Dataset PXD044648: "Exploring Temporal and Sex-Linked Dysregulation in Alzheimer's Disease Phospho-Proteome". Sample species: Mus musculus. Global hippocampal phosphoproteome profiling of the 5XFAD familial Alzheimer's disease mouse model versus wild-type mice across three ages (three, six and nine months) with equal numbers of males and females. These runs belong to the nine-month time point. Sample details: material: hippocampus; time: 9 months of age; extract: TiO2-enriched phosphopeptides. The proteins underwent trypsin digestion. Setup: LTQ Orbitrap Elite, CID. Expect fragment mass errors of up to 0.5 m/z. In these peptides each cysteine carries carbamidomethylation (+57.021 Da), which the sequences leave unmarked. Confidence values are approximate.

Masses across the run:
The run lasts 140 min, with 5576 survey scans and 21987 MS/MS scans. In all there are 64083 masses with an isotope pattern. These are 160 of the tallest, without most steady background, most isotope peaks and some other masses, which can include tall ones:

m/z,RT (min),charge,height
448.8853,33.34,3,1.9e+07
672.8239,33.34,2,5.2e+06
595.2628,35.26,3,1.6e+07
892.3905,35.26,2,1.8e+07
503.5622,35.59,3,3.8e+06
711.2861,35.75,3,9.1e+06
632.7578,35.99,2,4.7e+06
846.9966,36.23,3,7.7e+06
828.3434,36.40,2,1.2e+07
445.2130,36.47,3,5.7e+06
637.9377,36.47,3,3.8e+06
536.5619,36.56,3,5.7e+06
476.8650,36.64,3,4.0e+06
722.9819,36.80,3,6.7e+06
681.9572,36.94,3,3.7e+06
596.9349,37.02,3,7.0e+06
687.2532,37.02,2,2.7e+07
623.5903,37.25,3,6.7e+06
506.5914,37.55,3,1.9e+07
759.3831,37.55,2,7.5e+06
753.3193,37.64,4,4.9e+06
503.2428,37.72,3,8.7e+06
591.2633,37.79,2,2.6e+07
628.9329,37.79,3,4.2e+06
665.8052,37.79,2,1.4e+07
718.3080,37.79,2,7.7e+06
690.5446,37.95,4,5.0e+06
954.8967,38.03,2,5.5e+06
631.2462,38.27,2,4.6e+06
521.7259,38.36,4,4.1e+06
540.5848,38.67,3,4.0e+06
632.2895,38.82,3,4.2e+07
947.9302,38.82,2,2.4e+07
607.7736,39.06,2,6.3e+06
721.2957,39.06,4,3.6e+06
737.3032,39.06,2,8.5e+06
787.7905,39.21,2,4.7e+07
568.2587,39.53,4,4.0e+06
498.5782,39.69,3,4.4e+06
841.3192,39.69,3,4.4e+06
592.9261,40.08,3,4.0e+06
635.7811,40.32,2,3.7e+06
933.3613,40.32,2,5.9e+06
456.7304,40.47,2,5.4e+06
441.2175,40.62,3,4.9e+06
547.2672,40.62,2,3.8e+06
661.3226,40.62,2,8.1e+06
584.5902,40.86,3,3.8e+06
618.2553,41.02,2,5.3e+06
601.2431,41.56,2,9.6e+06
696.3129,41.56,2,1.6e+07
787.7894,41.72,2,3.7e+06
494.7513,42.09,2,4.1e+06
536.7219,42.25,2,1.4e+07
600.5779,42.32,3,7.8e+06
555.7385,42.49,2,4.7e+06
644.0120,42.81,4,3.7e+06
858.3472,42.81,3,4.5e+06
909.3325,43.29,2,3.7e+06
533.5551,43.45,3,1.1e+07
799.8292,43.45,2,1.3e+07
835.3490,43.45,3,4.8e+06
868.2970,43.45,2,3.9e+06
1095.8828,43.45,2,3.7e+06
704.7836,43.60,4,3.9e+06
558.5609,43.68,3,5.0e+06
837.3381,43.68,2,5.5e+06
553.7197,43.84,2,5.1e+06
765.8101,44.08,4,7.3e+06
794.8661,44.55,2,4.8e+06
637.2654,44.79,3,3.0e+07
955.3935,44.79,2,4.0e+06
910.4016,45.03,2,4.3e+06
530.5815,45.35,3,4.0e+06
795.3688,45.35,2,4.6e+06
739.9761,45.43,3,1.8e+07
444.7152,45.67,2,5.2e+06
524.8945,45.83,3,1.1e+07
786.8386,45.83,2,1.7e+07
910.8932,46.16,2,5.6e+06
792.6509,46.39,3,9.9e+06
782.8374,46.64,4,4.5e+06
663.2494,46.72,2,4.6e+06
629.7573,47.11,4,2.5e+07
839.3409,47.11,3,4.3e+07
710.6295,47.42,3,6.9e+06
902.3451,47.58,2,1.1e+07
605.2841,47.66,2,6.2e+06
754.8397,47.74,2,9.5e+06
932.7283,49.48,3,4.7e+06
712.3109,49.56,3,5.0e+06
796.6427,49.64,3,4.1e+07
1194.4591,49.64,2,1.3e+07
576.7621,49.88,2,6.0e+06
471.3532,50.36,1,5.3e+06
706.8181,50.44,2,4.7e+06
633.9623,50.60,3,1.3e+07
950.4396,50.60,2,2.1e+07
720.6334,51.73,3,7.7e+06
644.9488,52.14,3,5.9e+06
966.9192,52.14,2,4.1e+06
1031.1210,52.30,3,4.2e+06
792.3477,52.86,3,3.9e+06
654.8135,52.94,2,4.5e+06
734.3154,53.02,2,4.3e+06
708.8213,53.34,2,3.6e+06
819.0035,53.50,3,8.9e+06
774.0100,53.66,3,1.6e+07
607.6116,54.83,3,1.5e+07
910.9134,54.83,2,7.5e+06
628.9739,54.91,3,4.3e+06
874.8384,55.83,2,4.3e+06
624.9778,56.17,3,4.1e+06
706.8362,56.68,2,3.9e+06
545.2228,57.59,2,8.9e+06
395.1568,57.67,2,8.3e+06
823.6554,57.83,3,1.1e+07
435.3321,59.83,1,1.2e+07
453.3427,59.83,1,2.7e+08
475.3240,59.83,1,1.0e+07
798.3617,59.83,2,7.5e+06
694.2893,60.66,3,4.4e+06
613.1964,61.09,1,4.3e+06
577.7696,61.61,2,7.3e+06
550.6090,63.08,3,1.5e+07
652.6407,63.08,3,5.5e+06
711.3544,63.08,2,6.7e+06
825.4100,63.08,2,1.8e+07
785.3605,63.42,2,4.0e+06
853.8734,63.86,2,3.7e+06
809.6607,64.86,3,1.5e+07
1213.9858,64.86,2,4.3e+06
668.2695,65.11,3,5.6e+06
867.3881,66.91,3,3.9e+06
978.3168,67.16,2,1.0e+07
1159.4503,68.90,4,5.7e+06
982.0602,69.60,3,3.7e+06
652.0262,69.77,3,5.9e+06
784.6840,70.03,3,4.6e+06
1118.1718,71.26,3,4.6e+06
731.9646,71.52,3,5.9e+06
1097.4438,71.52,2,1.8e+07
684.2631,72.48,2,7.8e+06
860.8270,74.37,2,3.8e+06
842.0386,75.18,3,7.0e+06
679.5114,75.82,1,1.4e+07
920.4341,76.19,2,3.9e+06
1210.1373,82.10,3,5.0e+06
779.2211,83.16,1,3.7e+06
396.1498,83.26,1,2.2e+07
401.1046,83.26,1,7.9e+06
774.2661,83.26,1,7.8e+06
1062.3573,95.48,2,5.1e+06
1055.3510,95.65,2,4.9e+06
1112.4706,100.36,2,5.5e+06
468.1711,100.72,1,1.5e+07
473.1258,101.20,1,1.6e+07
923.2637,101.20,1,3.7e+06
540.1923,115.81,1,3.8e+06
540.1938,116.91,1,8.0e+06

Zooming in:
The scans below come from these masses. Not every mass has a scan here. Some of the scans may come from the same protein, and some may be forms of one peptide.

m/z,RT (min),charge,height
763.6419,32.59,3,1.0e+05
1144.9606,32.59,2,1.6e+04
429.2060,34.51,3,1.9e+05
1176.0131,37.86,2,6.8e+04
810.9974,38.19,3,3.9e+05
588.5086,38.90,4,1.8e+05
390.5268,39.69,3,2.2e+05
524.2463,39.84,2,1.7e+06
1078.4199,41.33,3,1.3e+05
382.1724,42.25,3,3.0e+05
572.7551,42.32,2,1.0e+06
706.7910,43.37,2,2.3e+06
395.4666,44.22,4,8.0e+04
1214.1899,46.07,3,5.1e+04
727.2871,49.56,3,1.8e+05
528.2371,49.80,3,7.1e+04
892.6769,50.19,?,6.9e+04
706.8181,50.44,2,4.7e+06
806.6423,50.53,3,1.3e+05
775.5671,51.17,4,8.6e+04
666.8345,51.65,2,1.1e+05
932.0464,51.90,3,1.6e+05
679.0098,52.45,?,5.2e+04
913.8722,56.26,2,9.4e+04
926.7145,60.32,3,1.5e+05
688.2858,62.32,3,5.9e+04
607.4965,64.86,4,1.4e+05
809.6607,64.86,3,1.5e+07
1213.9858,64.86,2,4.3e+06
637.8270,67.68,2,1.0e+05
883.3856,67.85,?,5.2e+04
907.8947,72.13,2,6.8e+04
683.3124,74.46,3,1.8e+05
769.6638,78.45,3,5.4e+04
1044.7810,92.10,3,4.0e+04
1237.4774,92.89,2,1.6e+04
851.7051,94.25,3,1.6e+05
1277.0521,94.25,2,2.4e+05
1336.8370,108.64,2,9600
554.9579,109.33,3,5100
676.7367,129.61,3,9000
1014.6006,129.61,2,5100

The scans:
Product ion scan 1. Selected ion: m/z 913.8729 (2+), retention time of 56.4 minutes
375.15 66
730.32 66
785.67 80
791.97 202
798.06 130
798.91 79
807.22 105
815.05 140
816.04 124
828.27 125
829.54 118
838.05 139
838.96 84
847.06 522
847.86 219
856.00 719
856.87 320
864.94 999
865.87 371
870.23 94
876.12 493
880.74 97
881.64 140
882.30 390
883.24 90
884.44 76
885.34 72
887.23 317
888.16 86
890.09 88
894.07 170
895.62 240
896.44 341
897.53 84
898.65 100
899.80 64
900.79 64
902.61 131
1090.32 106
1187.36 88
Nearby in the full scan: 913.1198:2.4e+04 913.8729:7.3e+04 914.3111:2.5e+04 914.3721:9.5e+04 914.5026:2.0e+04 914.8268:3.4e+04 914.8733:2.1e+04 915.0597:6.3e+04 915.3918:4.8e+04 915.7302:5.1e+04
Interpretation: EQLM(+15.99)NSS(+79.97)LGS(+79.97)GTASLR (15%); or EQLM(+15.99)NS(+79.97)SLGS(+79.97)GTASLR (10%); or EQLM(+15.99)NSS(+79.97)LGSGT(+79.97)ASLR (10%); or EQLM(+15.99)NSS(+79.97)LGSGTAS(+79.97)LR (10%)
Same sequence; the site is what is uncertain.
Protein: Disks large homolog 4 (Dlg4, Q62108), if the peptide is right
Annotation for the first candidate:
| m/z | ion |
|---|---|
| 375.15 | y3 |
| 730.32 | y8-H3PO4 |
| 785.67 | y14^2 |
| 828.27 | y8 |
| 864.94 | p-H3PO4^2 |

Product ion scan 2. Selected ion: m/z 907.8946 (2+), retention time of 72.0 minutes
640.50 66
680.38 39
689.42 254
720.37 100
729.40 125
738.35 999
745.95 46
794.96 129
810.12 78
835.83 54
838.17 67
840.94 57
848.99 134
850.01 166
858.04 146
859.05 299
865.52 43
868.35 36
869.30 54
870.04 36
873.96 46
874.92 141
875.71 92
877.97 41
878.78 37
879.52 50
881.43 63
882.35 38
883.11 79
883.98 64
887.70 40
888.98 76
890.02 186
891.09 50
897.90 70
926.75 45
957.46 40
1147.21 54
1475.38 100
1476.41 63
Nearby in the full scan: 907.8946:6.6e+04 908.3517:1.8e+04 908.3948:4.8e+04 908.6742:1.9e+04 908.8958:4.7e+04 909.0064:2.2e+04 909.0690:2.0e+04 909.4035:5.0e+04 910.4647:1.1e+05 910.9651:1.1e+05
Interpretation: LLLPGSS(+79.97)PSS(+79.97)PEDEVK (35%); or LLLPGSSPS(+79.97)S(+79.97)PEDEVK (25%); or LLLPGS(+79.97)SPSS(+79.97)PEDEVK (20%); or LLLPGS(+79.97)S(+79.97)PSSPEDEVK (5%)
Same sequence; the site is what is uncertain.
Protein: Protein furry homolog (Fry, E9Q8I9)
Annotation for the first candidate:
| m/z | ion |
|---|---|
| 689.42 | y13-H3PO4^2 |
| 720.37 | a7 |
| 729.40 | y13-H2O^2 |
| 738.35 | y13^2 |
| 745.95 | y14-H3PO4^2 |
| 794.96 | y14^2 |
| 859.05 | p-H3PO4^2 |
| 1475.38 | y13 |
| 1476.41 | y13 isotope |

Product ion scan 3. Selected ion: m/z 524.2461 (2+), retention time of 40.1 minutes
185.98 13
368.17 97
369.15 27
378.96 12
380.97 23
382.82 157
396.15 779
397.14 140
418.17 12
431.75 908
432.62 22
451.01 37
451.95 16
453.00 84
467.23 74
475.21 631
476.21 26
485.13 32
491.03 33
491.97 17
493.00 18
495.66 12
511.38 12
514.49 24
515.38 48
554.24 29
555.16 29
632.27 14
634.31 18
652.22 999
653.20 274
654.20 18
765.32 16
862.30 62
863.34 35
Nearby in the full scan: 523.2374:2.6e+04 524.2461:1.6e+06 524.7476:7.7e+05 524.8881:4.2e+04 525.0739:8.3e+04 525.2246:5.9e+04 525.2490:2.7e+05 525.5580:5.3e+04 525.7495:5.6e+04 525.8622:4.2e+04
Interpretation: GGAPLPPSGS(+79.97)K (70%); or GGAPLPPS(+79.97)GSK (30%)
Same sequence; the site is what is uncertain.
Protein: Vesicular inhibitory amino acid transporter (Slc32a1, O35633)
Annotation for the first candidate:
| m/z | ion |
|---|---|
| 185.98 | b3 |
| 368.17 | a5 |
| 382.82 | y8-H3PO4^2 |
| 396.15 | b5 |
| 397.14 | b5 isotope |
| 431.75 | y8^2 |
| 467.23 | y9^2 |
| 475.21 | p-H3PO4^2 |
| 515.38 | p-H2O^2 |
| 554.24 | y6-H3PO4 |
| 555.16 | y5 |
| 652.22 | y6 |
| 653.20 | y6 isotope |
| 862.30 | y8 |
| 863.34 | y8 isotope |

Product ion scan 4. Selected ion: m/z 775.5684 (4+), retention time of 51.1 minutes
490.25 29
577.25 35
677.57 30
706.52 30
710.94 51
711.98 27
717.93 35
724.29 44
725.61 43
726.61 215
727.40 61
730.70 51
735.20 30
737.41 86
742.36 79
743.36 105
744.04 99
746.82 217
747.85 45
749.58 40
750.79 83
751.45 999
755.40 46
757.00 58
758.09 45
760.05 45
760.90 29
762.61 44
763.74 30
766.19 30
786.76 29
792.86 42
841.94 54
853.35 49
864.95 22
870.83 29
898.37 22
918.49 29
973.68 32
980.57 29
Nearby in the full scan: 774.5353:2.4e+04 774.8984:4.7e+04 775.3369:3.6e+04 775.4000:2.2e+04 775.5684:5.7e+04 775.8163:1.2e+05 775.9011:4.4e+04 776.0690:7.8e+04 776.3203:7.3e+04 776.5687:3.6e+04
Interpretation: T(+79.97)PEGRAS(+79.97)PALGSGHHDGSGDSLEM(+15.99)SSLDR (25%); or TPEGRAS(+79.97)PALGSGHHDGSGDS(+79.97)LEM(+15.99)SSLDR (10%); or TPEGRAS(+79.97)PALGSGHHDGS(+79.97)GDSLEM(+15.99)SSLDR (10%); or T(+79.97)PEGRASPALGSGHHDGSGDS(+79.97)LEM(+15.99)SSLDR (10%)
Same sequence; the site is what is uncertain.
Protein: Mitochondrial import receptor subunit TOM70 (Tomm70, Q9CZW5), if the peptide is right
Annotation for the first candidate:
| m/z | ion |
|---|---|
| 490.25 | y4 |
| 577.25 | y5 |
| 724.29 | y6 |
| 751.45 | p-H3PO4^4 |
| 853.35 | y7 |
| 980.57 | y19^2 |

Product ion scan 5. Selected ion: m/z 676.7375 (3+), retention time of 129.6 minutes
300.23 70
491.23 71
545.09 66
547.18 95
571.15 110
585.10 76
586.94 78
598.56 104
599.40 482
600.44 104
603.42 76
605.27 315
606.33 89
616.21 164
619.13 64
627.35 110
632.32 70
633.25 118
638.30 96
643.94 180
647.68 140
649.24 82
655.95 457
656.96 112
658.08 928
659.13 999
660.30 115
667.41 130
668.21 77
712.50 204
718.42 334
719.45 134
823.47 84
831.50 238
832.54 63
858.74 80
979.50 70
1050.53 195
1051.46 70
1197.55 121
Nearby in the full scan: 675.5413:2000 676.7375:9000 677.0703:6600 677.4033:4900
Interpretation: LPELWALLNFLLPTIFK (90%)
Protein: SWI/SNF-related matrix-associated actin-dependent regulator of chromatin subfamily A member 4 (Smarca4, Q3TKT4) (or a close relative)
Annotation:
| m/z | ion |
|---|---|
| 491.23 | y4-NH3 |
| 547.18 | y9^2 |
| 599.40 | b10^2 |
| 603.42 | y10^2 |
| 605.27 | y5 |
| 606.33 | y5 isotope |
| 655.95 | b11^2 |
| 712.50 | b12^2 |
| 718.42 | y6 |
| 719.45 | y6 isotope |
| 823.47 | b7 |
| 831.50 | y7 |
| 832.54 | y7 isotope |
| 1050.53 | b9 |
| 1051.46 | b9 isotope |
| 1197.55 | b10 |

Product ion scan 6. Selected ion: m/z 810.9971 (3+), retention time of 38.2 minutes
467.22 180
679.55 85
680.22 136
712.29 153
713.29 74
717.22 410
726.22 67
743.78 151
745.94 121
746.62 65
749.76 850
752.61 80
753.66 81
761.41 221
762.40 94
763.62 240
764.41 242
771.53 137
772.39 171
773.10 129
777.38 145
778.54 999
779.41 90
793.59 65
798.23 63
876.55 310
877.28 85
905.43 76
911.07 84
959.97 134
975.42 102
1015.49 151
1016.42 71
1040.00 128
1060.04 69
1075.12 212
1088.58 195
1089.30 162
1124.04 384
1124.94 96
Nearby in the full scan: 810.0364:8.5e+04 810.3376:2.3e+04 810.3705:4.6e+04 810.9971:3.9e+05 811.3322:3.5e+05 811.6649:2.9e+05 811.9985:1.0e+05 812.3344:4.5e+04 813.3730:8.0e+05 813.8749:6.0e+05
Interpretation: LAAGAES(+79.97)PQPASGNS(+79.97)PSEDDRSK (70%); or LAAGAES(+79.97)PQPAS(+79.97)GNSPSEDDRSK (15%)
Same sequence; the site is what is uncertain.
Protein: Protein kinase C epsilon type (Prkce, P16054), if the peptide is right
Annotation for the first candidate:
| m/z | ion |
|---|---|
| 467.22 | y8^2 |
| 680.22 | b7 |
| 717.22 | y21-H3PO4^3 |
| 726.22 | y20^3 |
| 777.38 | b8 |
| 778.54 | p-H3PO4^3 |
| 798.23 | b16^2 |
| 876.55 | y16^2 |
| 905.43 | b9 |
| 911.07 | y17-H3PO4^2 |
| 959.97 | y17^2 |
| 975.42 | y18-H3PO4^2 or b11-H3PO4 |
| 1060.04 | y19^2 |
| 1075.12 | y21-H3PO4^2 |
| 1088.58 | y20^2 |
| 1124.04 | y21^2 |

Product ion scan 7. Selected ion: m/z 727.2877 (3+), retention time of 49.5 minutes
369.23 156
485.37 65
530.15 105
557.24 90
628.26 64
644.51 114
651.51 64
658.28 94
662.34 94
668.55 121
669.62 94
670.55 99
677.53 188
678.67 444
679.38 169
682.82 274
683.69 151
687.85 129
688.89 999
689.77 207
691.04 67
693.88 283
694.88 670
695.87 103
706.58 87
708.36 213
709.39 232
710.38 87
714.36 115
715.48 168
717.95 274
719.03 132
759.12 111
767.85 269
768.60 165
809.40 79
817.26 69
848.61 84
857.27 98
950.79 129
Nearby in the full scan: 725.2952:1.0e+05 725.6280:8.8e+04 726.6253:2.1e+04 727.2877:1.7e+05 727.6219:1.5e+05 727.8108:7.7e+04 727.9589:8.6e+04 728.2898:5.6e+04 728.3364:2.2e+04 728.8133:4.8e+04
Interpretation: (+42.01)-AS(+79.97)PTS(+79.97)PGPEGGACTPQNPPR (70%); or (+42.01)-AS(+79.97)PT(+79.97)SPGPEGGACTPQNPPR (10%); or (+42.01)-ASPT(+79.97)S(+79.97)PGPEGGACTPQNPPR (5%)
Same sequence; the site is what is uncertain.
Protein: Isoform 2 of Ankyrin-2 (Ank2, Q8C8R3-2)
Annotation for the first candidate:
| m/z | ion |
|---|---|
| 369.23 | y3 |
| 485.37 | y8^2 |
| 557.24 | b12-H3PO4^2 |
| 628.26 | b5-H2O |
| 687.85 | b14-H3PO4^2 |
| 691.04 | y13^2 |
| 694.88 | p-H3PO4^3 |
| 708.36 | y6 |
| 767.85 | y15^2 |
| 809.40 | y7 |
| 857.27 | b17-H3PO4^2 |
| 950.79 | y18^2 |

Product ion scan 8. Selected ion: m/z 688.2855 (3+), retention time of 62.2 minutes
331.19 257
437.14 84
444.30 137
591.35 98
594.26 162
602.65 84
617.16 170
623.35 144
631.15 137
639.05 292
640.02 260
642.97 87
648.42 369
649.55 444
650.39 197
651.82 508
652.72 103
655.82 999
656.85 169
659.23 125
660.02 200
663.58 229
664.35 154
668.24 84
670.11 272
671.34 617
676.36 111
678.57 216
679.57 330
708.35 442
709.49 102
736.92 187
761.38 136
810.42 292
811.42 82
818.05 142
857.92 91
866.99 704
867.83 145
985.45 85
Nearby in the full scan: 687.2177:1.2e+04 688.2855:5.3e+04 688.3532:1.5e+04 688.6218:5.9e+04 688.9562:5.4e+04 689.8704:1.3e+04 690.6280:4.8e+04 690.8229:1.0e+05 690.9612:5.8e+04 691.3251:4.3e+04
Interpretation: RVHS(+79.97)DS(+79.97)ETDDIGFIPSK (80%); or RVHSDS(+79.97)ET(+79.97)DDIGFIPSK (5%)
Same sequence; the site is what is uncertain.
Protein: Disks large homolog 4 (Dlg4, Q62108)
Annotation for the first candidate:
| m/z | ion |
|---|---|
| 331.19 | y3 |
| 437.14 | b7-H3PO4^2 |
| 444.30 | y4 |
| 591.35 | y5 |
| 594.26 | b9^2 |
| 648.42 | y6 |
| 651.82 | b10^2 |
| 655.82 | p-H3PO4^3 |
| 659.23 | b11-H3PO4^2 |
| 708.35 | b11^2 |
| 736.92 | b12^2 |
| 761.38 | y7 |
| 810.42 | b13^2 |
| 818.05 | b14-H3PO4^2 |
| 857.92 | b14-H2O^2 |
| 866.99 | b14^2 |

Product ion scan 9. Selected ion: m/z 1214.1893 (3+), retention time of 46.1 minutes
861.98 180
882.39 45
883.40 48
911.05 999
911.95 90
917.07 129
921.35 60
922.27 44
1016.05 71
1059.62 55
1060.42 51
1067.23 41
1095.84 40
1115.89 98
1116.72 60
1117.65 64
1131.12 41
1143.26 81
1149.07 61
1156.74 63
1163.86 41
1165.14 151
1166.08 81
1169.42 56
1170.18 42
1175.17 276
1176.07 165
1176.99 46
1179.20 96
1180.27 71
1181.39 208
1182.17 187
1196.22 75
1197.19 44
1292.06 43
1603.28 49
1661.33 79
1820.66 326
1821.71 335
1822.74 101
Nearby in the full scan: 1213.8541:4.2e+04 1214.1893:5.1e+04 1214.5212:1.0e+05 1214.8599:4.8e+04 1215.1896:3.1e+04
Interpretation: S(+79.97)ATPSPSSSVHEDECEDASKINGGEKRPASDMGK (15%); or TNPSVMIDDLLTPCS(+79.97)PGDPGAIEMTWMDVPGDK isolated at M+1 (10%)
Annotation for the first candidate:
| m/z | ion |
|---|---|
| 882.39 | b9 |
| 883.40 | b10-H3PO4 |
| 1131.12 | y21-H2O^2 |
| 1196.22 | b22-H2O^2 |

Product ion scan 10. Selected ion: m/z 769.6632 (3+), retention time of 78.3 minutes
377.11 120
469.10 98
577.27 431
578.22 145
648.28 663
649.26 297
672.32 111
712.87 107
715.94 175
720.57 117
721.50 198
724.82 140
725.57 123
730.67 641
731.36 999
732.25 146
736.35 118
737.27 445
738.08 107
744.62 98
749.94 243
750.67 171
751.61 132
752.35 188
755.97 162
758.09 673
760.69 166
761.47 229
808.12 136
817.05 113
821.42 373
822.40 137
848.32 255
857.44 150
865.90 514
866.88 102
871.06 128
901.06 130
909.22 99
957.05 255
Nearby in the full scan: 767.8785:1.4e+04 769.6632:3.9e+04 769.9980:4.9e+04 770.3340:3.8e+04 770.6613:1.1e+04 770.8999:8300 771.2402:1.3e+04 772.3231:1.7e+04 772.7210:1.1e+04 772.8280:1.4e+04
Interpretation: GS(+79.97)PTGSS(+79.97)PNNASELSLASLTEK (30%); or GS(+79.97)PTGSSPNNAS(+79.97)ELSLASLTEK (20%); or GSPTGSS(+79.97)PNNAS(+79.97)ELSLASLTEK (10%); or GSPTGS(+79.97)S(+79.97)PNNASELSLASLTEK (5%)
Same sequence; the site is what is uncertain.
Protein: Cytospin-B (Specc1, Q5SXY1), if the peptide is right
Annotation for the first candidate:
| m/z | ion |
|---|---|
| 377.11 | y3 |
| 469.10 | b6-H3PO4 |
| 577.27 | y5 |
| 578.22 | y5 isotope |
| 648.28 | y6 |
| 649.26 | y6 isotope |
| 724.82 | b15-H3PO4^2 |
| 730.67 | b14^2 |
| 737.27 | p-H3PO4^3 |
| 761.47 | y7 |
| 817.05 | b17-H3PO4^2 |
| 821.42 | b16-H2O^2 |
| 848.32 | y8 |
| 865.90 | b17^2 |
| 871.06 | y16^2 |
| 909.22 | b18^2 |
| 957.05 | b19-H2O^2 |

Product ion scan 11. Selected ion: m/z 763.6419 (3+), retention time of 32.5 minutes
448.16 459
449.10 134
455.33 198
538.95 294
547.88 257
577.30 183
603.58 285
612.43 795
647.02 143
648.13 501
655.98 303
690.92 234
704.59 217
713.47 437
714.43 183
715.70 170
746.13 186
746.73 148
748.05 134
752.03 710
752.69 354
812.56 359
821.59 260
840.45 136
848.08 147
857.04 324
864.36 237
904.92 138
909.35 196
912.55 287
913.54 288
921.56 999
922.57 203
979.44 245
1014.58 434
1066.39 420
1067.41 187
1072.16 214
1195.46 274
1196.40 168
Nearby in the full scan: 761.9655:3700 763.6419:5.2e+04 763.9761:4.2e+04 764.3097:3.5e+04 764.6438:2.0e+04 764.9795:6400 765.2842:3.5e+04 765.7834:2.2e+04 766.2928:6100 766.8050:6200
Interpretation: HQSEQGNQGQESDSEAEGEDK (99%)
Protein: SPARC-like protein 1 (Sparcl1, P70663)
Annotation:
| m/z | ion |
|---|---|
| 448.16 | y4 |
| 449.10 | y4 isotope |
| 455.33 | b8^2 |
| 538.95 | b10-H2O^2 |
| 547.88 | b10^2 |
| 577.30 | y5 |
| 612.43 | b11^2 |
| 648.13 | y6 |
| 655.98 | b12^2 |
| 690.92 | y13^2 |
| 713.47 | b13^2 |
| 821.59 | b15^2 |
| 840.45 | y16^2 |
| 857.04 | b16^2 |
| 864.36 | y8 |
| 909.35 | b8 |
| 912.55 | b17-H2O^2 |
| 921.56 | b17^2 |
| 979.44 | y9 |
| 1014.58 | b19^2 |
| 1066.39 | y10 |
| 1067.41 | y10 isotope |
| 1072.16 | b20^2 |
| 1195.46 | y11 |
| 1196.40 | y11 isotope |

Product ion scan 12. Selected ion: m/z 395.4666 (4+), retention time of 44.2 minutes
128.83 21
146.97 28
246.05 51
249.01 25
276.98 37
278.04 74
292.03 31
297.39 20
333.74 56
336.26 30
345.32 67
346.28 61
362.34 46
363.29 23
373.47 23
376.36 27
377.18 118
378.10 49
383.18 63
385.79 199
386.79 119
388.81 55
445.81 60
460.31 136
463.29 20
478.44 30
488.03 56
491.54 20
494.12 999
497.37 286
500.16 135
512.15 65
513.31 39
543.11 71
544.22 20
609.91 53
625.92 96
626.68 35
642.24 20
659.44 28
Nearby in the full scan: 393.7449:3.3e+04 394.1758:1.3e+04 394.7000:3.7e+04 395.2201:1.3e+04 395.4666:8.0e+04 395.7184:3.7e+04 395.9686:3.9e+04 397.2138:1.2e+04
Interpretation: VTKPDLVHQEAVDK (95%)
Protein: Microtubule-associated protein 2 (Map2, P20357)
Annotation:
| m/z | ion |
|---|---|
| 146.97 | y1 |
| 377.18 | b7^2 |
| 445.81 | b8^2 |
| 460.31 | y12^3 |
| 463.29 | y8^2 |
| 494.12 | y13^3 |
| 609.91 | b11^2 |
| 625.92 | y11^2 |
| 659.44 | b12^2 |

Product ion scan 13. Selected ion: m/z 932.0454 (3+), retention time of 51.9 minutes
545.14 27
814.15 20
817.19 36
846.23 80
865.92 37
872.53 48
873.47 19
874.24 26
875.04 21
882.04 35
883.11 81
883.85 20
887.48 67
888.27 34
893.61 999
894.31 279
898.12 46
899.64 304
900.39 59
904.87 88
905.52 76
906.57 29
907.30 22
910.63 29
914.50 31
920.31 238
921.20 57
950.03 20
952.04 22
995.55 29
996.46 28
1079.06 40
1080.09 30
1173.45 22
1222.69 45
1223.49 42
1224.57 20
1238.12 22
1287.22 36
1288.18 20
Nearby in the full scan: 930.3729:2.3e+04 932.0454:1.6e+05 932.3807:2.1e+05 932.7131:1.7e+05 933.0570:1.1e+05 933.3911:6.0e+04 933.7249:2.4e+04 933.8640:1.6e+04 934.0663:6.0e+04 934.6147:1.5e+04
Interpretation: EESYES(+79.97)SGEHESLTM(+15.99)ESLKPDEGK (40%); or EES(+79.97)YESSGEHESLTM(+15.99)ESLKPDEGK (20%); or EESY(+79.97)ESSGEHESLTM(+15.99)ESLKPDEGK (15%); or EESYESS(+79.97)GEHESLTM(+15.99)ESLKPDEGK (5%)
Same sequence; the site is what is uncertain.
Protein: Microtubule-associated protein 2 (Map2, P20357), if the peptide is right
Annotation for the first candidate:
| m/z | ion |
|---|---|
| 545.14 | y5 |
| 846.23 | y22^3 |
| 874.24 | b7-H2O |
| 883.11 | y23-H2O^3 |
| 899.64 | p-H3PO4^3 |
| 952.04 | y17^2 |
| 995.55 | y18^2 |
| 1079.06 | y19^2 |

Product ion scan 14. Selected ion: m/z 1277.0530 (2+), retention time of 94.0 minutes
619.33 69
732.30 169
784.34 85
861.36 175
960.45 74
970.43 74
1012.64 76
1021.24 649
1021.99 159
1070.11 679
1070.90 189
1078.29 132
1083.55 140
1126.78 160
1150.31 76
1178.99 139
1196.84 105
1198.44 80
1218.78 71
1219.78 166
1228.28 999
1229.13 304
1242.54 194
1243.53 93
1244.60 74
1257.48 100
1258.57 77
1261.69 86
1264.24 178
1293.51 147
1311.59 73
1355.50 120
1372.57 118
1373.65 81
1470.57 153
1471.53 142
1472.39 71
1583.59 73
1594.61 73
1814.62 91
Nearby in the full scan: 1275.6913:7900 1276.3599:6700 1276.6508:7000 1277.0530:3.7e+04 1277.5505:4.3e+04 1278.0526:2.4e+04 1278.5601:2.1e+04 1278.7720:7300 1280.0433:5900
Interpretation: DGELPVEDDIDLS(+79.97)DVELDDLEK (99%)
Protein: Protein disulfide-isomerase A6 (Pdia6, Q922R8)
Annotation:
| m/z | ion |
|---|---|
| 619.33 | y5 |
| 732.30 | y6 |
| 861.36 | y7 |
| 960.45 | y8 |
| 970.43 | b9 |
| 1021.24 | y17^2 or y18-H3PO4^2 |
| 1070.11 | y18^2 |
| 1083.55 | b10 |
| 1126.78 | y19^2 |
| 1198.44 | b11 |
| 1219.78 | y21^2 |
| 1228.28 | p-H3PO4^2 |
| 1242.54 | y10 |
| 1243.53 | y10 isotope |
| 1257.48 | y11-H3PO4 |
| 1258.57 | y11-H3PO4 isotope |
| 1293.51 | b12-H2O |
| 1311.59 | b12 |
| 1355.50 | y11 |
| 1372.57 | y12-H3PO4 |
| 1373.65 | y12-H3PO4 isotope |
| 1470.57 | y12 |
| 1471.53 | y12 isotope |
| 1583.59 | y13 |
| 1594.61 | b15-H3PO4 |

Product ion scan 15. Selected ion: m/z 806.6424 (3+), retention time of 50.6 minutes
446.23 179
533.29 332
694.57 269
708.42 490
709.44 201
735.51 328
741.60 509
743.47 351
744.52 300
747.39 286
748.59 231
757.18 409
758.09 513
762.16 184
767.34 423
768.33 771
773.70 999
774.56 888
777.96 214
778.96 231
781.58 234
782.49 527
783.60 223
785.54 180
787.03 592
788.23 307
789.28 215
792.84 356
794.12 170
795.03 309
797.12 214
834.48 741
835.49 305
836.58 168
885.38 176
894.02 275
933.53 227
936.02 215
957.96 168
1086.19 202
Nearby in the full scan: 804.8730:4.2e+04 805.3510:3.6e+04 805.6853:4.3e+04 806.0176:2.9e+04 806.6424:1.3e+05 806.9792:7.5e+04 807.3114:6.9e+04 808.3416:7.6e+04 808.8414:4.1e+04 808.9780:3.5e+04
Interpretation: SCDNAS(+79.97)AKSS(+79.97)DSDVSDVSAISR (15%); or SCDNAS(+79.97)AKSSDS(+79.97)DVSDVSAISR (15%); or SCDNAS(+79.97)AKS(+79.97)SDSDVSDVSAISR (15%); or S(+79.97)CDNAS(+79.97)AKSSDSDVSDVSAISR (10%)
Same sequence; the site is what is uncertain.
Protein: Regulating synaptic membrane exocytosis protein 1 (Rims1, Q99NE5), if the peptide is right
Annotation for the first candidate:
| m/z | ion |
|---|---|
| 446.23 | y4 |
| 533.29 | y5 |
| 694.57 | b13-H3PO4^2 |
| 743.47 | b13^2 |
| 747.39 | y7 |
| 777.96 | y21^3 |
| 792.84 | b14^2 |
| 834.48 | y8 |
| 835.49 | y8 isotope |
| 894.02 | b16^2 |
| 933.53 | y9 |
| 936.02 | y17^2 |
| 1086.19 | y20^2 |

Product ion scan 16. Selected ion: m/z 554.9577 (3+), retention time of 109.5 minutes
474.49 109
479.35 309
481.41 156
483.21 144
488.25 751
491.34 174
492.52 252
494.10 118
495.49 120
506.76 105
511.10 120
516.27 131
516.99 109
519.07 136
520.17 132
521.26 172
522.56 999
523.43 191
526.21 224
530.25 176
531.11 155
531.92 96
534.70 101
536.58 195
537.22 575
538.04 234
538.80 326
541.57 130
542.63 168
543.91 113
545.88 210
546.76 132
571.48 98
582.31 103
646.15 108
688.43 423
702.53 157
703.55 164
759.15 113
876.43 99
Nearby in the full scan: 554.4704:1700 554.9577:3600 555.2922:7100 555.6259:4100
Interpretation: EEPILT(+79.97)LVDEAIIK (90%)
Protein: Protein kinase C epsilon type (Prkce, P16054)
Annotation:
| m/z | ion |
|---|---|
| 479.35 | b8-H2O^2 |
| 488.25 | b8^2 |
| 522.56 | p-H3PO4^3 |
| 541.57 | y9^2 |
| 545.88 | b9^2 |
| 582.31 | b5 |
| 688.43 | y6 |
| 702.53 | b12^2 |
| 876.43 | b7 |

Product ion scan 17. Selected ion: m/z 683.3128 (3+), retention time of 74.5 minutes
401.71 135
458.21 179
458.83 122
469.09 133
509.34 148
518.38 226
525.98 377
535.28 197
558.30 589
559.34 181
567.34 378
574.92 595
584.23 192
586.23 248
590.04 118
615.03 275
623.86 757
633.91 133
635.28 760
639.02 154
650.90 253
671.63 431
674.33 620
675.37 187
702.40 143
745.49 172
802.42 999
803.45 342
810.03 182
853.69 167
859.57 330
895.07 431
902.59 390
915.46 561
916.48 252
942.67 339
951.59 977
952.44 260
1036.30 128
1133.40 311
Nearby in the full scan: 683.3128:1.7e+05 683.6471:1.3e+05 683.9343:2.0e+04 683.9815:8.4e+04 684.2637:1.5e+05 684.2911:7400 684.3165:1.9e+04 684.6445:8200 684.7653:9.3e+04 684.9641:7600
Interpretation: KET(+79.97)S(+79.97)PETSLIQDEVALK (40%); or KETS(+79.97)PET(+79.97)SLIQDEVALK (30%); or KETS(+79.97)PETS(+79.97)LIQDEVALK (20%)
Same sequence; the site is what is uncertain.
Protein: Microtubule-associated protein 2 (Map2, P20357)
Annotation for the first candidate:
| m/z | ion |
|---|---|
| 401.71 | y7^2 |
| 458.21 | y8^2 |
| 518.38 | b9-H3PO4^2 |
| 558.30 | y10^2 |
| 567.34 | b9^2 |
| 574.92 | b10-H3PO4^2 |
| 623.86 | b10^2 |
| 639.02 | b11-H3PO4^2 |
| 650.90 | p-H3PO4^3 |
| 674.33 | y6 |
| 675.37 | y6 isotope |
| 745.49 | b12^2 |
| 802.42 | y7 |
| 803.45 | y7 isotope |
| 810.03 | b13^2 |
| 859.57 | b14^2 |
| 895.07 | b15^2 |
| 902.59 | b16-H3PO4^2 |
| 915.46 | y8 |
| 916.48 | y8 isotope |
| 951.59 | b16^2 |
| 1133.40 | b9 |

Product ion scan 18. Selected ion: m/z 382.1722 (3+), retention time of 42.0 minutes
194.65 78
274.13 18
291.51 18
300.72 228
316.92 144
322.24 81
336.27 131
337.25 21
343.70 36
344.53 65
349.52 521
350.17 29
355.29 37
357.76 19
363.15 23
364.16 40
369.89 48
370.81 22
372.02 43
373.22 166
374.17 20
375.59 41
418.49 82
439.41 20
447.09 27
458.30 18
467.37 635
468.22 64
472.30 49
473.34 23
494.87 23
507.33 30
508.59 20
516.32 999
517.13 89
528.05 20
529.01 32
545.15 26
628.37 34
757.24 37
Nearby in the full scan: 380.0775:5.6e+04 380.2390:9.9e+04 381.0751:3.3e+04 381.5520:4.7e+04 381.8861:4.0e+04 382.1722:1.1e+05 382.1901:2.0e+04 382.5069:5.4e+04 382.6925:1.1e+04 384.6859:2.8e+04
Interpretation: IPS(+79.97)S(+79.97)PDLKK (90%)
Protein: Potassium voltage-gated channel subfamily A member 2 (Kcna2, P63141)
Annotation:
| m/z | ion |
|---|---|
| 300.72 | y5^2 |
| 349.52 | p-H3PO4^3 |
| 350.17 | a3 |
| 447.09 | b4-H3PO4 |
| 467.37 | y8-H3PO4^2 or y7^2 |
| 516.32 | y8^2 |
| 545.15 | b4 |
| 757.24 | b6 |

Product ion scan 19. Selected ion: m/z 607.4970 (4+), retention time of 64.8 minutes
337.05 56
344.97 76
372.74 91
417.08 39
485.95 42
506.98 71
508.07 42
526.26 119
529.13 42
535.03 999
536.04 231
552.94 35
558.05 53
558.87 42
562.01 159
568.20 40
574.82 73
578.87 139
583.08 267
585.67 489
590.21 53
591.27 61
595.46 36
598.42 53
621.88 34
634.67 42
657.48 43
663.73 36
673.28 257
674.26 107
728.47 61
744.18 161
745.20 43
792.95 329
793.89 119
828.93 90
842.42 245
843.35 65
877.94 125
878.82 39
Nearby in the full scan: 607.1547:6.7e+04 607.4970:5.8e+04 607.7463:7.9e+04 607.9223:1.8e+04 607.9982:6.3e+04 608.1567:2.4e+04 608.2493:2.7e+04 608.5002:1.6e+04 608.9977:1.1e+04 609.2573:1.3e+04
Interpretation: DGS(+79.97)PDAPAT(+79.97)PEKEEVAFSEYK (90%)
Protein: Microtubule-associated protein 2 (Map2, P20357)
Annotation:
| m/z | ion |
|---|---|
| 372.74 | y6^2 |
| 526.26 | y4 |
| 535.03 | b10^2 |
| 583.08 | p-H3PO4^4 |
| 663.73 | b12^2 |
| 673.28 | y5 |
| 674.26 | y5 isotope |
| 744.18 | y6 |
| 745.20 | y6 isotope |
| 792.95 | b14^2 |
| 828.93 | b16-H3PO4^2 |
| 842.42 | b15^2 |
| 877.94 | b16^2 |

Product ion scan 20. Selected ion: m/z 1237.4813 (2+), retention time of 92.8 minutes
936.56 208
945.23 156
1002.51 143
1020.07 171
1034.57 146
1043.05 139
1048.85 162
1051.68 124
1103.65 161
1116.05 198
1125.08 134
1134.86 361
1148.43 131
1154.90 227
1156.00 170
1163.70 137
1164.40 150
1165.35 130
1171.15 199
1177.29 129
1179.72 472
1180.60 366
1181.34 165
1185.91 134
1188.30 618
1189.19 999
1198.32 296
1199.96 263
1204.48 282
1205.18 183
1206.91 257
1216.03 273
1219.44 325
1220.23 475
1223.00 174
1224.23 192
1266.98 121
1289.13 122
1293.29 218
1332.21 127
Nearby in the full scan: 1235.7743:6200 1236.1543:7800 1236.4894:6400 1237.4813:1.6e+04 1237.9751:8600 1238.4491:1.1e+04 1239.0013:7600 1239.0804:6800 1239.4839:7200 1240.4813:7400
Interpretation: ASGDDS(+79.97)PIFEDDES(+79.97)PLYSLEK (30%); or AS(+79.97)GDDSPIFEDDES(+79.97)PLYSLEK (10%); or ASGDDS(+79.97)PIFEDDESPLYS(+79.97)LEK (5%); or ASGDDSPIFEDDES(+79.97)PLYS(+79.97)LEK (5%)
Same sequence; the site is what is uncertain.
Protein: Fas apoptotic inhibitory molecule 1 (Faim, D3Z3C1), if the peptide is right
Annotation for the first candidate:
| m/z | ion |
|---|---|
| 1188.30 | p-H3PO4^2 |

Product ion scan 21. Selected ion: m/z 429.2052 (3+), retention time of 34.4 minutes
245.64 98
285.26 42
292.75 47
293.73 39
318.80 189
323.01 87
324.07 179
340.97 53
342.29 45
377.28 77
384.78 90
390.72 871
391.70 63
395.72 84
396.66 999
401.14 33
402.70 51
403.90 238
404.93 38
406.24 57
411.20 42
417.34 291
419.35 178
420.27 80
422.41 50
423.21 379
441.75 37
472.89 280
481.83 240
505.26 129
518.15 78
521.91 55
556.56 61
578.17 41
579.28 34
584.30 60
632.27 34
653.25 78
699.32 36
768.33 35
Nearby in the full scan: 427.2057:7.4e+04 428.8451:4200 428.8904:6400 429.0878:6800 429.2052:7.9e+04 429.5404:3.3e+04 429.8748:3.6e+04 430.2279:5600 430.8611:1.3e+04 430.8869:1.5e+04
Interpretation: KNSSTSTSSSGSR (98%)
Protein: G-protein coupled receptor 161 (Gpr161, B2RPY5)
Annotation:
| m/z | ion |
|---|---|
| 384.78 | y8^2 |
| 406.24 | y4 |
| 417.34 | b4 |
| 423.21 | p-H2O^3 |
| 518.15 | b5 |
| 768.33 | y8 |

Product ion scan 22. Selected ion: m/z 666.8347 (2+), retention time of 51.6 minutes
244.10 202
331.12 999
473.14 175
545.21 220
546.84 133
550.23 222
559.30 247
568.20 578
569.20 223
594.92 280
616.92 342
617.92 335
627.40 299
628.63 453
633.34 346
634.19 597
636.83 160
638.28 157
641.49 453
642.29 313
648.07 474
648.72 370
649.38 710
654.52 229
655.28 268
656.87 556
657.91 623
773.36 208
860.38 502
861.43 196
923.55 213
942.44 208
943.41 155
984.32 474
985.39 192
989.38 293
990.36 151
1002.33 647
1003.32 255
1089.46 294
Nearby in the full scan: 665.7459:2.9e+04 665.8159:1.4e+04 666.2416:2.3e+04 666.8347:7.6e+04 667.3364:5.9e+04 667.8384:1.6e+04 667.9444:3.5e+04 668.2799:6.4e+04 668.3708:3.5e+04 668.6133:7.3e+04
Interpretation: GSAQESLDTISPK (99%)
Protein: Microtubule-associated protein 2 (Map2, P20357)
Annotation:
| m/z | ion |
|---|---|
| 244.10 | y2 |
| 331.12 | y3 |
| 473.14 | b5 |
| 545.21 | y5 |
| 550.23 | y10-H2O^2 |
| 559.30 | y10^2 |
| 594.92 | y11^2 |
| 638.28 | y12^2 |
| 655.28 | b7-H2O |
| 657.91 | p-H2O^2 |
| 773.36 | y7 |
| 860.38 | y8 |
| 861.43 | y8 isotope |
| 989.38 | y9 |
| 990.36 | y9 isotope |
| 1002.33 | b10 |
| 1003.32 | b10 isotope |
| 1089.46 | b11 |

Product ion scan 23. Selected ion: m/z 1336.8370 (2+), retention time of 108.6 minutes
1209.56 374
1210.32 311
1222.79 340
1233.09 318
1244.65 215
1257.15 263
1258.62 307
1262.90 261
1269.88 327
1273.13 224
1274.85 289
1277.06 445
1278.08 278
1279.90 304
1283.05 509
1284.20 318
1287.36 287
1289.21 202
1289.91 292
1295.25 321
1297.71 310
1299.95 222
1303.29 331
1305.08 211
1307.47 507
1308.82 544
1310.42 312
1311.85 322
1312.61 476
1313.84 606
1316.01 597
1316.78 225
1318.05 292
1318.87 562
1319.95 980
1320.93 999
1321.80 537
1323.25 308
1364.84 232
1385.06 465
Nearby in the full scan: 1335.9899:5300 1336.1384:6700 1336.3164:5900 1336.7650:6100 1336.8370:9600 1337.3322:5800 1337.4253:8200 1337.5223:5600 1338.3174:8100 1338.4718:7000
Interpretation: no reliable match

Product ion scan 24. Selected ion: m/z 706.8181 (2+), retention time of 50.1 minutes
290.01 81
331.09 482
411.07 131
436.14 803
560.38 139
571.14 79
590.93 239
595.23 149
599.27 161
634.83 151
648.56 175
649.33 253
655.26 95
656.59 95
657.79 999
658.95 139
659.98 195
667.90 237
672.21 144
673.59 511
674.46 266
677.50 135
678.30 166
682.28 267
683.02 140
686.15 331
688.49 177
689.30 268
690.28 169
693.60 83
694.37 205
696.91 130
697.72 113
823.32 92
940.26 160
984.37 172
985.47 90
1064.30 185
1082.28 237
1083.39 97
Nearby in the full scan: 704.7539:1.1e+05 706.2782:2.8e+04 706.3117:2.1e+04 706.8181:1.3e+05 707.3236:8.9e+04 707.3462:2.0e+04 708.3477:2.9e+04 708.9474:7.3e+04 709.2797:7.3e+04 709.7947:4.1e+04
Interpretation: GSAQESLDTIS(+79.97)PK (40%); or GSAQES(+79.97)LDTISPK (40%); or GSAQESLDT(+79.97)ISPK (15%)
Same sequence; the site is what is uncertain.
Protein: Microtubule-associated protein 2 (Map2, P20357)
Annotation for the first candidate:
| m/z | ion |
|---|---|
| 411.07 | y3 |
| 560.38 | b6 |
| 599.27 | y10^2 |
| 634.83 | y11^2 |
| 655.26 | b7-H2O |
| 657.79 | p-H3PO4^2 |
| 673.59 | b7 |
| 674.46 | b7 isotope |
| 678.30 | y12^2 |
| 940.26 | y8 |
| 984.37 | b10-H2O |

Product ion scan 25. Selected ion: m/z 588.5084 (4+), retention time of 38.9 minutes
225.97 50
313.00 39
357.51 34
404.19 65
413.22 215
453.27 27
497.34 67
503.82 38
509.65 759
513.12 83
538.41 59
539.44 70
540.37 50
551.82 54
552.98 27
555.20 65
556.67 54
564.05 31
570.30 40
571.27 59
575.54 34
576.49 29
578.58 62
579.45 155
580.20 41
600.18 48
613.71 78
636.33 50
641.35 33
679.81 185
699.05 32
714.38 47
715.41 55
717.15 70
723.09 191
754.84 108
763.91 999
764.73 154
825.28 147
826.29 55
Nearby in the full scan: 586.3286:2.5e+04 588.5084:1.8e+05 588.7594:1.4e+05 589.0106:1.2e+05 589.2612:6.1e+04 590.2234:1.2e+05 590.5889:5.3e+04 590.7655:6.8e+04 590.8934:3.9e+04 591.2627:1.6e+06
Interpretation: LAAGAESPQPASGNS(+79.97)PSEDDRSK (55%); or LAAGAESPQPASGNSPSEDDRS(+79.97)K (25%); or LAAGAESPQPASGNSPS(+79.97)EDDRSK (10%)
Same sequence; the site is what is uncertain.
Protein: Protein kinase C epsilon type (Prkce, P16054)
Annotation for the first candidate:
| m/z | ion |
|---|---|
| 413.22 | b9^2 |
| 497.34 | b11^2 |
| 509.65 | y14^3 |
| 513.12 | b6 |
| 600.18 | b7 |
| 636.33 | y11^2 |
| 679.81 | y12^2 |
| 723.09 | y21^3 |
| 754.84 | y14-H2O^2 |
| 763.91 | y14^2 |
| 825.28 | b9 |
| 826.29 | b9 isotope |

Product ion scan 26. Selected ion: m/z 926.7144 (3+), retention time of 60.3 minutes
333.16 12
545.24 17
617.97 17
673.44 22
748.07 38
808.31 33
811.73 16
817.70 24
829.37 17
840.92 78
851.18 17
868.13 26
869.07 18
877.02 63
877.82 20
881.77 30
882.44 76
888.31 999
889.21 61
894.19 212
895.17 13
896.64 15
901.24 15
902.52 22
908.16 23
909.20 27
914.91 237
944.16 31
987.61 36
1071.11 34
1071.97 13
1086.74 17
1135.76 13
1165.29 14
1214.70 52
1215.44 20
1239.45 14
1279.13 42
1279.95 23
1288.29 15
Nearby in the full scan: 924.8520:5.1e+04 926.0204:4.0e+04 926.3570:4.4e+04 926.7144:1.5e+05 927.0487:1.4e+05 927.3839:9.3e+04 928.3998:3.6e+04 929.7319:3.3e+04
Interpretation: EESYES(+79.97)SGEHESLTMESLKPDEGK (70%); or EESYESS(+79.97)GEHESLTMESLKPDEGK (15%); or EES(+79.97)YESSGEHESLTMESLKPDEGK (10%)
Same sequence; the site is what is uncertain.
Protein: Microtubule-associated protein 2 (Map2, P20357)
Annotation for the first candidate:
| m/z | ion |
|---|---|
| 673.44 | y6 |
| 840.92 | y22^3 |
| 894.19 | p-H3PO4^3 |
| 944.16 | y17^2 |
| 987.61 | y18^2 |
| 1071.11 | y19^2 |
| 1214.70 | b21-H2O^2 |
| 1215.44 | b10 |
| 1279.13 | b22-H2O^2 |

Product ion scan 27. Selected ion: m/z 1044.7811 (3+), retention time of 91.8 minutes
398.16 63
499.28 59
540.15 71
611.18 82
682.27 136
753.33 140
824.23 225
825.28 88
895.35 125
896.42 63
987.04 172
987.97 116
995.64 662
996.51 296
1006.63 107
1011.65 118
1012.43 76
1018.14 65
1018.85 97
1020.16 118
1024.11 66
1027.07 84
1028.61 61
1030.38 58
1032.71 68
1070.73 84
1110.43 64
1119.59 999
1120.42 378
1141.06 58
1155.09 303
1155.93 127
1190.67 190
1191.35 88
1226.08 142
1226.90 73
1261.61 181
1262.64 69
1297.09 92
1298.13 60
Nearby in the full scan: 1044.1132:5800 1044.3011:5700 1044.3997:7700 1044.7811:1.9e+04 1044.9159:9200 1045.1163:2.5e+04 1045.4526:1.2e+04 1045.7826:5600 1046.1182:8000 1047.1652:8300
Interpretation: (+42.01)-AAAAAAAAAAAAGDSDSWDADTFS(+79.97)MEDPVRK (40%); or (+42.01)-AAAAAAAAAAAAGDSDS(+79.97)WDADTFSMEDPVRK (20%); or (+42.01)-AAAAAAAAAAAAGDSDSWDADT(+79.97)FSMEDPVRK (15%); or (+42.01)-AAAAAAAAAAAAGDS(+79.97)DSWDADTFSMEDPVRK (15%)
Same sequence; the site is what is uncertain.
Protein: Eukaryotic translation initiation factor 3 subunit J-B (Eif3j2, Q66JS6)
Annotation for the first candidate:
| m/z | ion |
|---|---|
| 398.16 | b5 |
| 499.28 | y4 |
| 540.15 | b7 |
| 611.18 | b8 |
| 682.27 | b9 |
| 753.33 | b10 |
| 824.23 | b11 |
| 825.28 | b11 isotope |
| 895.35 | b12 |
| 896.42 | b12 isotope |
| 1110.43 | y19-H2O^2 |
| 1119.59 | y19^2 |
| 1155.09 | y20^2 |
| 1190.67 | y21^2 |
| 1226.08 | y22^2 |
| 1261.61 | y23^2 |
| 1297.09 | y24^2 |

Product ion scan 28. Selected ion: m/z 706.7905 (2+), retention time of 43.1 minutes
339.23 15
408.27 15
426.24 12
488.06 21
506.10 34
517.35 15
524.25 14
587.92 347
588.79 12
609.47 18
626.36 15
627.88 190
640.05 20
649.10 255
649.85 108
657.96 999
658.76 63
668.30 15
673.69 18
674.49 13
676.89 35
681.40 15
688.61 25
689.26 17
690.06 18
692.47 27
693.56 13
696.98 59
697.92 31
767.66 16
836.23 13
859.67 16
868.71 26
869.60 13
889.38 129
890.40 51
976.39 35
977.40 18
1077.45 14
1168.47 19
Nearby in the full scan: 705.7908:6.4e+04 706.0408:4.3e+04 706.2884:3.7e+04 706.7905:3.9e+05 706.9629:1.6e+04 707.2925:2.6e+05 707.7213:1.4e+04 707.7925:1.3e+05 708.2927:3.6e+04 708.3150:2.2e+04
Interpretation: S(+79.97)APTSPCDQELK (95%)
Protein: Protein kinase C epsilon type (Prkce, P16054)
Annotation:
| m/z | ion |
|---|---|
| 339.23 | b4-H3PO4 |
| 426.24 | b5-H3PO4 |
| 506.10 | b5-H2O |
| 587.92 | y10^2 |
| 657.96 | p-H3PO4^2 |
| 889.38 | y7 |
| 890.40 | y7 isotope |
| 976.39 | y8 |
| 977.40 | y8 isotope |
| 1168.47 | b11-H3PO4 |

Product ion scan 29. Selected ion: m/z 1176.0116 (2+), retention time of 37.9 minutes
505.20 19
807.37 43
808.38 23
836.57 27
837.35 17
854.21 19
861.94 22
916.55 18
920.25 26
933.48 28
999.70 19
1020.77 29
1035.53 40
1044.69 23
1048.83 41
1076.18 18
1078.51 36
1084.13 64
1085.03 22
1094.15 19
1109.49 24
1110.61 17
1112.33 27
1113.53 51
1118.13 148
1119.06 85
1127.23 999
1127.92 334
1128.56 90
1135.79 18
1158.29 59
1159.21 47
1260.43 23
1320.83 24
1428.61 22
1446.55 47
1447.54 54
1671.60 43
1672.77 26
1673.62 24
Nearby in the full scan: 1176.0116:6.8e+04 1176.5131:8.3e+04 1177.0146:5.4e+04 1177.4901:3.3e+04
Interpretation: LAAGAES(+79.97)PQPASGNSPSEDDRSK (65%); or LAAGAESPQPASGNS(+79.97)PSEDDRSK (15%); or LAAGAESPQPAS(+79.97)GNSPSEDDRSK (10%)
Same sequence; the site is what is uncertain.
Protein: Protein kinase C epsilon type (Prkce, P16054)
Annotation for the first candidate:
| m/z | ion |
|---|---|
| 807.37 | b9-H3PO4 |
| 808.38 | b9-H3PO4 isotope |
| 920.25 | y17^2 |
| 933.48 | y8 |
| 1084.13 | y21^2 |
| 1127.23 | p-H3PO4^2 |
| 1320.83 | b15-H3PO4 |
| 1428.61 | y14-H2O |
| 1446.55 | y14 |

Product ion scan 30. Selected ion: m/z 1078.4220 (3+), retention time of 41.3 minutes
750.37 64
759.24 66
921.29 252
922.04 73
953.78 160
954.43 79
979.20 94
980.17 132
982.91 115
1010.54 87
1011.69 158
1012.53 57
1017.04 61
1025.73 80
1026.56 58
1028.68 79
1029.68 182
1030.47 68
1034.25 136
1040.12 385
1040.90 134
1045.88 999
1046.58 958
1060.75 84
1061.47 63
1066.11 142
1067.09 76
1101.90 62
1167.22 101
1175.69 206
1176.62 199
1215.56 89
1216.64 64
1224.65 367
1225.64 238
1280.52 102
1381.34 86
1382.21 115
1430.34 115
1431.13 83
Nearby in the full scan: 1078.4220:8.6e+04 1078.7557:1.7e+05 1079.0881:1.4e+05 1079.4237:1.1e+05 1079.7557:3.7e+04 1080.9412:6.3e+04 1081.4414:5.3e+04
Interpretation: AESSPNAEPSDEGNSREHS(+79.97)AGSCTNFQCK (35%); or AESSPNAEPSDEGNS(+79.97)REHSAGSCTNFQCK (25%); or AESSPNAEPSDEGNSREHSAGS(+79.97)CTNFQCK (20%); or AESSPNAEPSDEGNSREHSAGSCT(+79.97)NFQCK (10%)
Same sequence; the site is what is uncertain.
Protein: SPARC-like protein 1 (Sparcl1, P70663)
Annotation for the first candidate:
| m/z | ion |
|---|---|
| 953.78 | y25^3 |
| 1010.54 | y17^2 |
| 1045.88 | p-H3PO4^3 |
| 1046.58 | b21-H3PO4^2 |
| 1066.11 | y18-H2O^2 |
| 1175.69 | y21-H3PO4^2 or y20^2 |
| 1215.56 | y21-H2O^2 |
| 1224.65 | y21^2 |
| 1381.34 | y25-H3PO4^2 or y24^2 |
| 1430.34 | y25^2 |

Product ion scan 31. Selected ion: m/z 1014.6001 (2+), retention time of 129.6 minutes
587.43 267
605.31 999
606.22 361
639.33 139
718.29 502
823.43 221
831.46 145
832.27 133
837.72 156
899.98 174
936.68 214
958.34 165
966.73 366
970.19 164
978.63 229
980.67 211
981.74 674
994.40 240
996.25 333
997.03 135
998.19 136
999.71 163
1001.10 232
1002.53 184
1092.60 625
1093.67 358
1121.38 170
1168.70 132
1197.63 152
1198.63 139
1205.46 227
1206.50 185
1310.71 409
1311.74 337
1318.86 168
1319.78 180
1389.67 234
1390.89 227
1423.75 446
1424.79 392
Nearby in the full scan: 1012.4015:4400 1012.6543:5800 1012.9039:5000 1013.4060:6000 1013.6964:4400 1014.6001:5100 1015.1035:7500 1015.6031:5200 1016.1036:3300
Same neutral mass as scan 5, in a different charge state and at about the same time. The peaks in common include scan 5's b7, b10, y5, y6 and y7.
Interpretation: LPELWALLNFLLPTIFK (99%)
Protein: SWI/SNF-related matrix-associated actin-dependent regulator of chromatin subfamily A member 4 (Smarca4, Q3TKT4) (or a close relative)
Annotation:
| m/z | ion |
|---|---|
| 605.31 | y5 |
| 606.22 | y5 isotope |
| 639.33 | b5 |
| 718.29 | y6 |
| 823.43 | b7 |
| 831.46 | y7 |
| 936.68 | b8 |
| 958.34 | y16^2 |
| 978.63 | y8 |
| 1092.60 | y9 |
| 1093.67 | y9 isotope |
| 1197.63 | b10 |
| 1198.63 | b10 isotope |
| 1205.46 | y10 |
| 1206.50 | y10 isotope |
| 1310.71 | b11 |
| 1311.74 | b11 isotope |
| 1318.86 | y11 |
| 1389.67 | y12 |
| 1423.75 | b12 |
| 1424.79 | b12 isotope |

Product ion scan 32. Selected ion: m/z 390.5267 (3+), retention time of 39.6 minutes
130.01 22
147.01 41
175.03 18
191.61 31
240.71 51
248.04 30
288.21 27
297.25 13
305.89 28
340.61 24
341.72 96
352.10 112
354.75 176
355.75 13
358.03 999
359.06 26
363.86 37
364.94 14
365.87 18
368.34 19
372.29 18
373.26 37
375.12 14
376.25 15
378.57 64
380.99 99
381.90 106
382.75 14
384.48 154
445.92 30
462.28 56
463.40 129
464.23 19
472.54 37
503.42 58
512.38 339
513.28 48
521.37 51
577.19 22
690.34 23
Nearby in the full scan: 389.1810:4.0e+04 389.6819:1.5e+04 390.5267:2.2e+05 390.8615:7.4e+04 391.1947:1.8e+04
Interpretation: RRS(+79.97)LDSLDK (95%); or RRS(+79.97)LDSIDK (5%)
Mass alone cannot separate the I and L versions.
Protein: Protein furry homolog (Fry, E9Q8I9)
Annotation for the first candidate:
| m/z | ion |
|---|---|
| 130.01 | y1-NH3 |
| 147.01 | y1 |
| 191.61 | b3-H3PO4^2 |
| 240.71 | b3^2 |
| 248.04 | b4-H3PO4^2 |
| 354.75 | b5^2 |
| 358.03 | p-H3PO4^3 |
| 384.48 | p-H2O^3 |
| 463.40 | b8-H3PO4^2 |
| 512.38 | b8^2 |
| 577.19 | y5 |

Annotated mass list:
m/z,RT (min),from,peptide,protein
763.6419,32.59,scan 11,HQSEQGNQGQESDSEAEGEDK,Sparcl1
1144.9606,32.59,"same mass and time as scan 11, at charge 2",HQSEQGNQGQESDSEAEGEDK,Sparcl1
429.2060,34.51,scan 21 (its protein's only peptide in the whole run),KNSSTSTSSSGSR,Gpr161 (rests on one peptide)
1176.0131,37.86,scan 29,LAAGAES(+79.97)PQPASGNSPSEDDRSK (site uncertain),Prkce
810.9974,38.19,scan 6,LAAGAES(+79.97)PQPASGNS(+79.97)PSEDDRSK (uncertain),"Prkce, if the peptide is right"
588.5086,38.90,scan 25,LAAGAESPQPASGNS(+79.97)PSEDDRSK (site uncertain),Prkce
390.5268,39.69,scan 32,RRS(+79.97)LDSLDK,Fry
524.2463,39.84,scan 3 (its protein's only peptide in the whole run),GGAPLPPSGS(+79.97)K (site uncertain),Slc32a1 (rests on one peptide)
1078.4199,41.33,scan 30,AESSPNAEPSDEGNSREHS(+79.97)AGSCTNFQCK (site uncertain),Sparcl1
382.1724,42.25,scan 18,IPS(+79.97)S(+79.97)PDLKK,Kcna2
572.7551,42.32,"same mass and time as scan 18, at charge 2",IPS(+79.97)S(+79.97)PDLKK,Kcna2
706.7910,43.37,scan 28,S(+79.97)APTSPCDQELK,Prkce
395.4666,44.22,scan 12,VTKPDLVHQEAVDK,Map2
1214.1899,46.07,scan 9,S(+79.97)ATPSPSSSVHEDECEDASKINGGEKRPASDMGK (only a guess),-
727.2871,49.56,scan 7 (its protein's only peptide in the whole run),(+42.01)-AS(+79.97)PTS(+79.97)PGPEGGACTPQNPPR (site uncertain),Ank2 (rests on one peptide)
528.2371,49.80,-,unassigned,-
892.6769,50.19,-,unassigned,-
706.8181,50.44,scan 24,GSAQESLDTIS(+79.97)PK (site uncertain),Map2
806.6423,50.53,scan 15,SCDNAS(+79.97)AKSS(+79.97)DSDVSDVSAISR (only a guess),"Rims1, if the peptide is right"
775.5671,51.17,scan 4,T(+79.97)PEGRAS(+79.97)PALGSGHHDGSGDSLEM(+15.99)SSLDR (only a guess),"Tomm70, if the peptide is right"
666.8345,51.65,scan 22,GSAQESLDTISPK,Map2
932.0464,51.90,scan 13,EESYES(+79.97)SGEHESLTM(+15.99)ESLKPDEGK (only a guess),"Map2, if the peptide is right"
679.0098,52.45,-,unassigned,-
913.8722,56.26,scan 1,EQLM(+15.99)NSS(+79.97)LGS(+79.97)GTASLR (only a guess),"Dlg4, if the peptide is right"
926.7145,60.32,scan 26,EESYES(+79.97)SGEHESLTMESLKPDEGK (site uncertain),Map2
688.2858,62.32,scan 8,RVHS(+79.97)DS(+79.97)ETDDIGFIPSK (site uncertain),Dlg4
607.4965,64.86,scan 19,DGS(+79.97)PDAPAT(+79.97)PEKEEVAFSEYK,Map2
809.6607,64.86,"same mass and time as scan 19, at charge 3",DGS(+79.97)PDAPAT(+79.97)PEKEEVAFSEYK,Map2
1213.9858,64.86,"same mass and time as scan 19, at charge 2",DGS(+79.97)PDAPAT(+79.97)PEKEEVAFSEYK,Map2
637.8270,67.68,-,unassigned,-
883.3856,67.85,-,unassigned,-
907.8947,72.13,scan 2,LLLPGSS(+79.97)PSS(+79.97)PEDEVK (site uncertain),Fry
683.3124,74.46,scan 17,KET(+79.97)S(+79.97)PETSLIQDEVALK (site uncertain),Map2
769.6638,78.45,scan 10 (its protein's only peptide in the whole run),GS(+79.97)PTGSS(+79.97)PNNASELSLASLTEK (only a guess),"Specc1, if the peptide is right (rests on one peptide)"
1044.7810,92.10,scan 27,(+42.01)-AAAAAAAAAAAAGDSDSWDADTFS(+79.97)MEDPVRK (site uncertain),Eif3j2
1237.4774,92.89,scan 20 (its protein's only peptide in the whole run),ASGDDS(+79.97)PIFEDDES(+79.97)PLYSLEK (only a guess),"Faim, if the peptide is right (rests on one peptide)"
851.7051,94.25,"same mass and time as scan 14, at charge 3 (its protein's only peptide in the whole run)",DGELPVEDDIDLS(+79.97)DVELDDLEK,Pdia6 (rests on one peptide)
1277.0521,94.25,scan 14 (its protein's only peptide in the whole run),DGELPVEDDIDLS(+79.97)DVELDDLEK,Pdia6 (rests on one peptide)
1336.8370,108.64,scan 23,unassigned,-
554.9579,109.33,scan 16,EEPILT(+79.97)LVDEAIIK,Prkce
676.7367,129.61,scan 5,LPELWALLNFLLPTIFK,Smarca4 (or a close relative)
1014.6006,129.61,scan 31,LPELWALLNFLLPTIFK,Smarca4 (or a close relative)

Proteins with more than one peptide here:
- Scans 2 and 32: 2 peptides of Protein furry homolog (Fry, E9Q8I9). These scans cover residues 1374-1389 and 2493-2501 of its 3020 residues.
- Scans 11 and 30: 2 peptides of SPARC-like protein 1 (Sparcl1, P70663). These scans cover residues 259-279 and 397-425 of its 650 residues.
- Scans 12, 17, 19, 22, 24 and 26: 5 peptides of Microtubule-associated protein 2 (Map2, P20357). These scans cover residues 598-610, 1120-1174 and 1350-1370 of its 1828 residues. Scan 13 may belong here too.
- Scans 16, 25, 28 and 29: 3 peptides of Protein kinase C epsilon type (Prkce, P16054). These scans cover residues 323-357 and 705-718 of its 737 residues. Scan 6 may belong here too.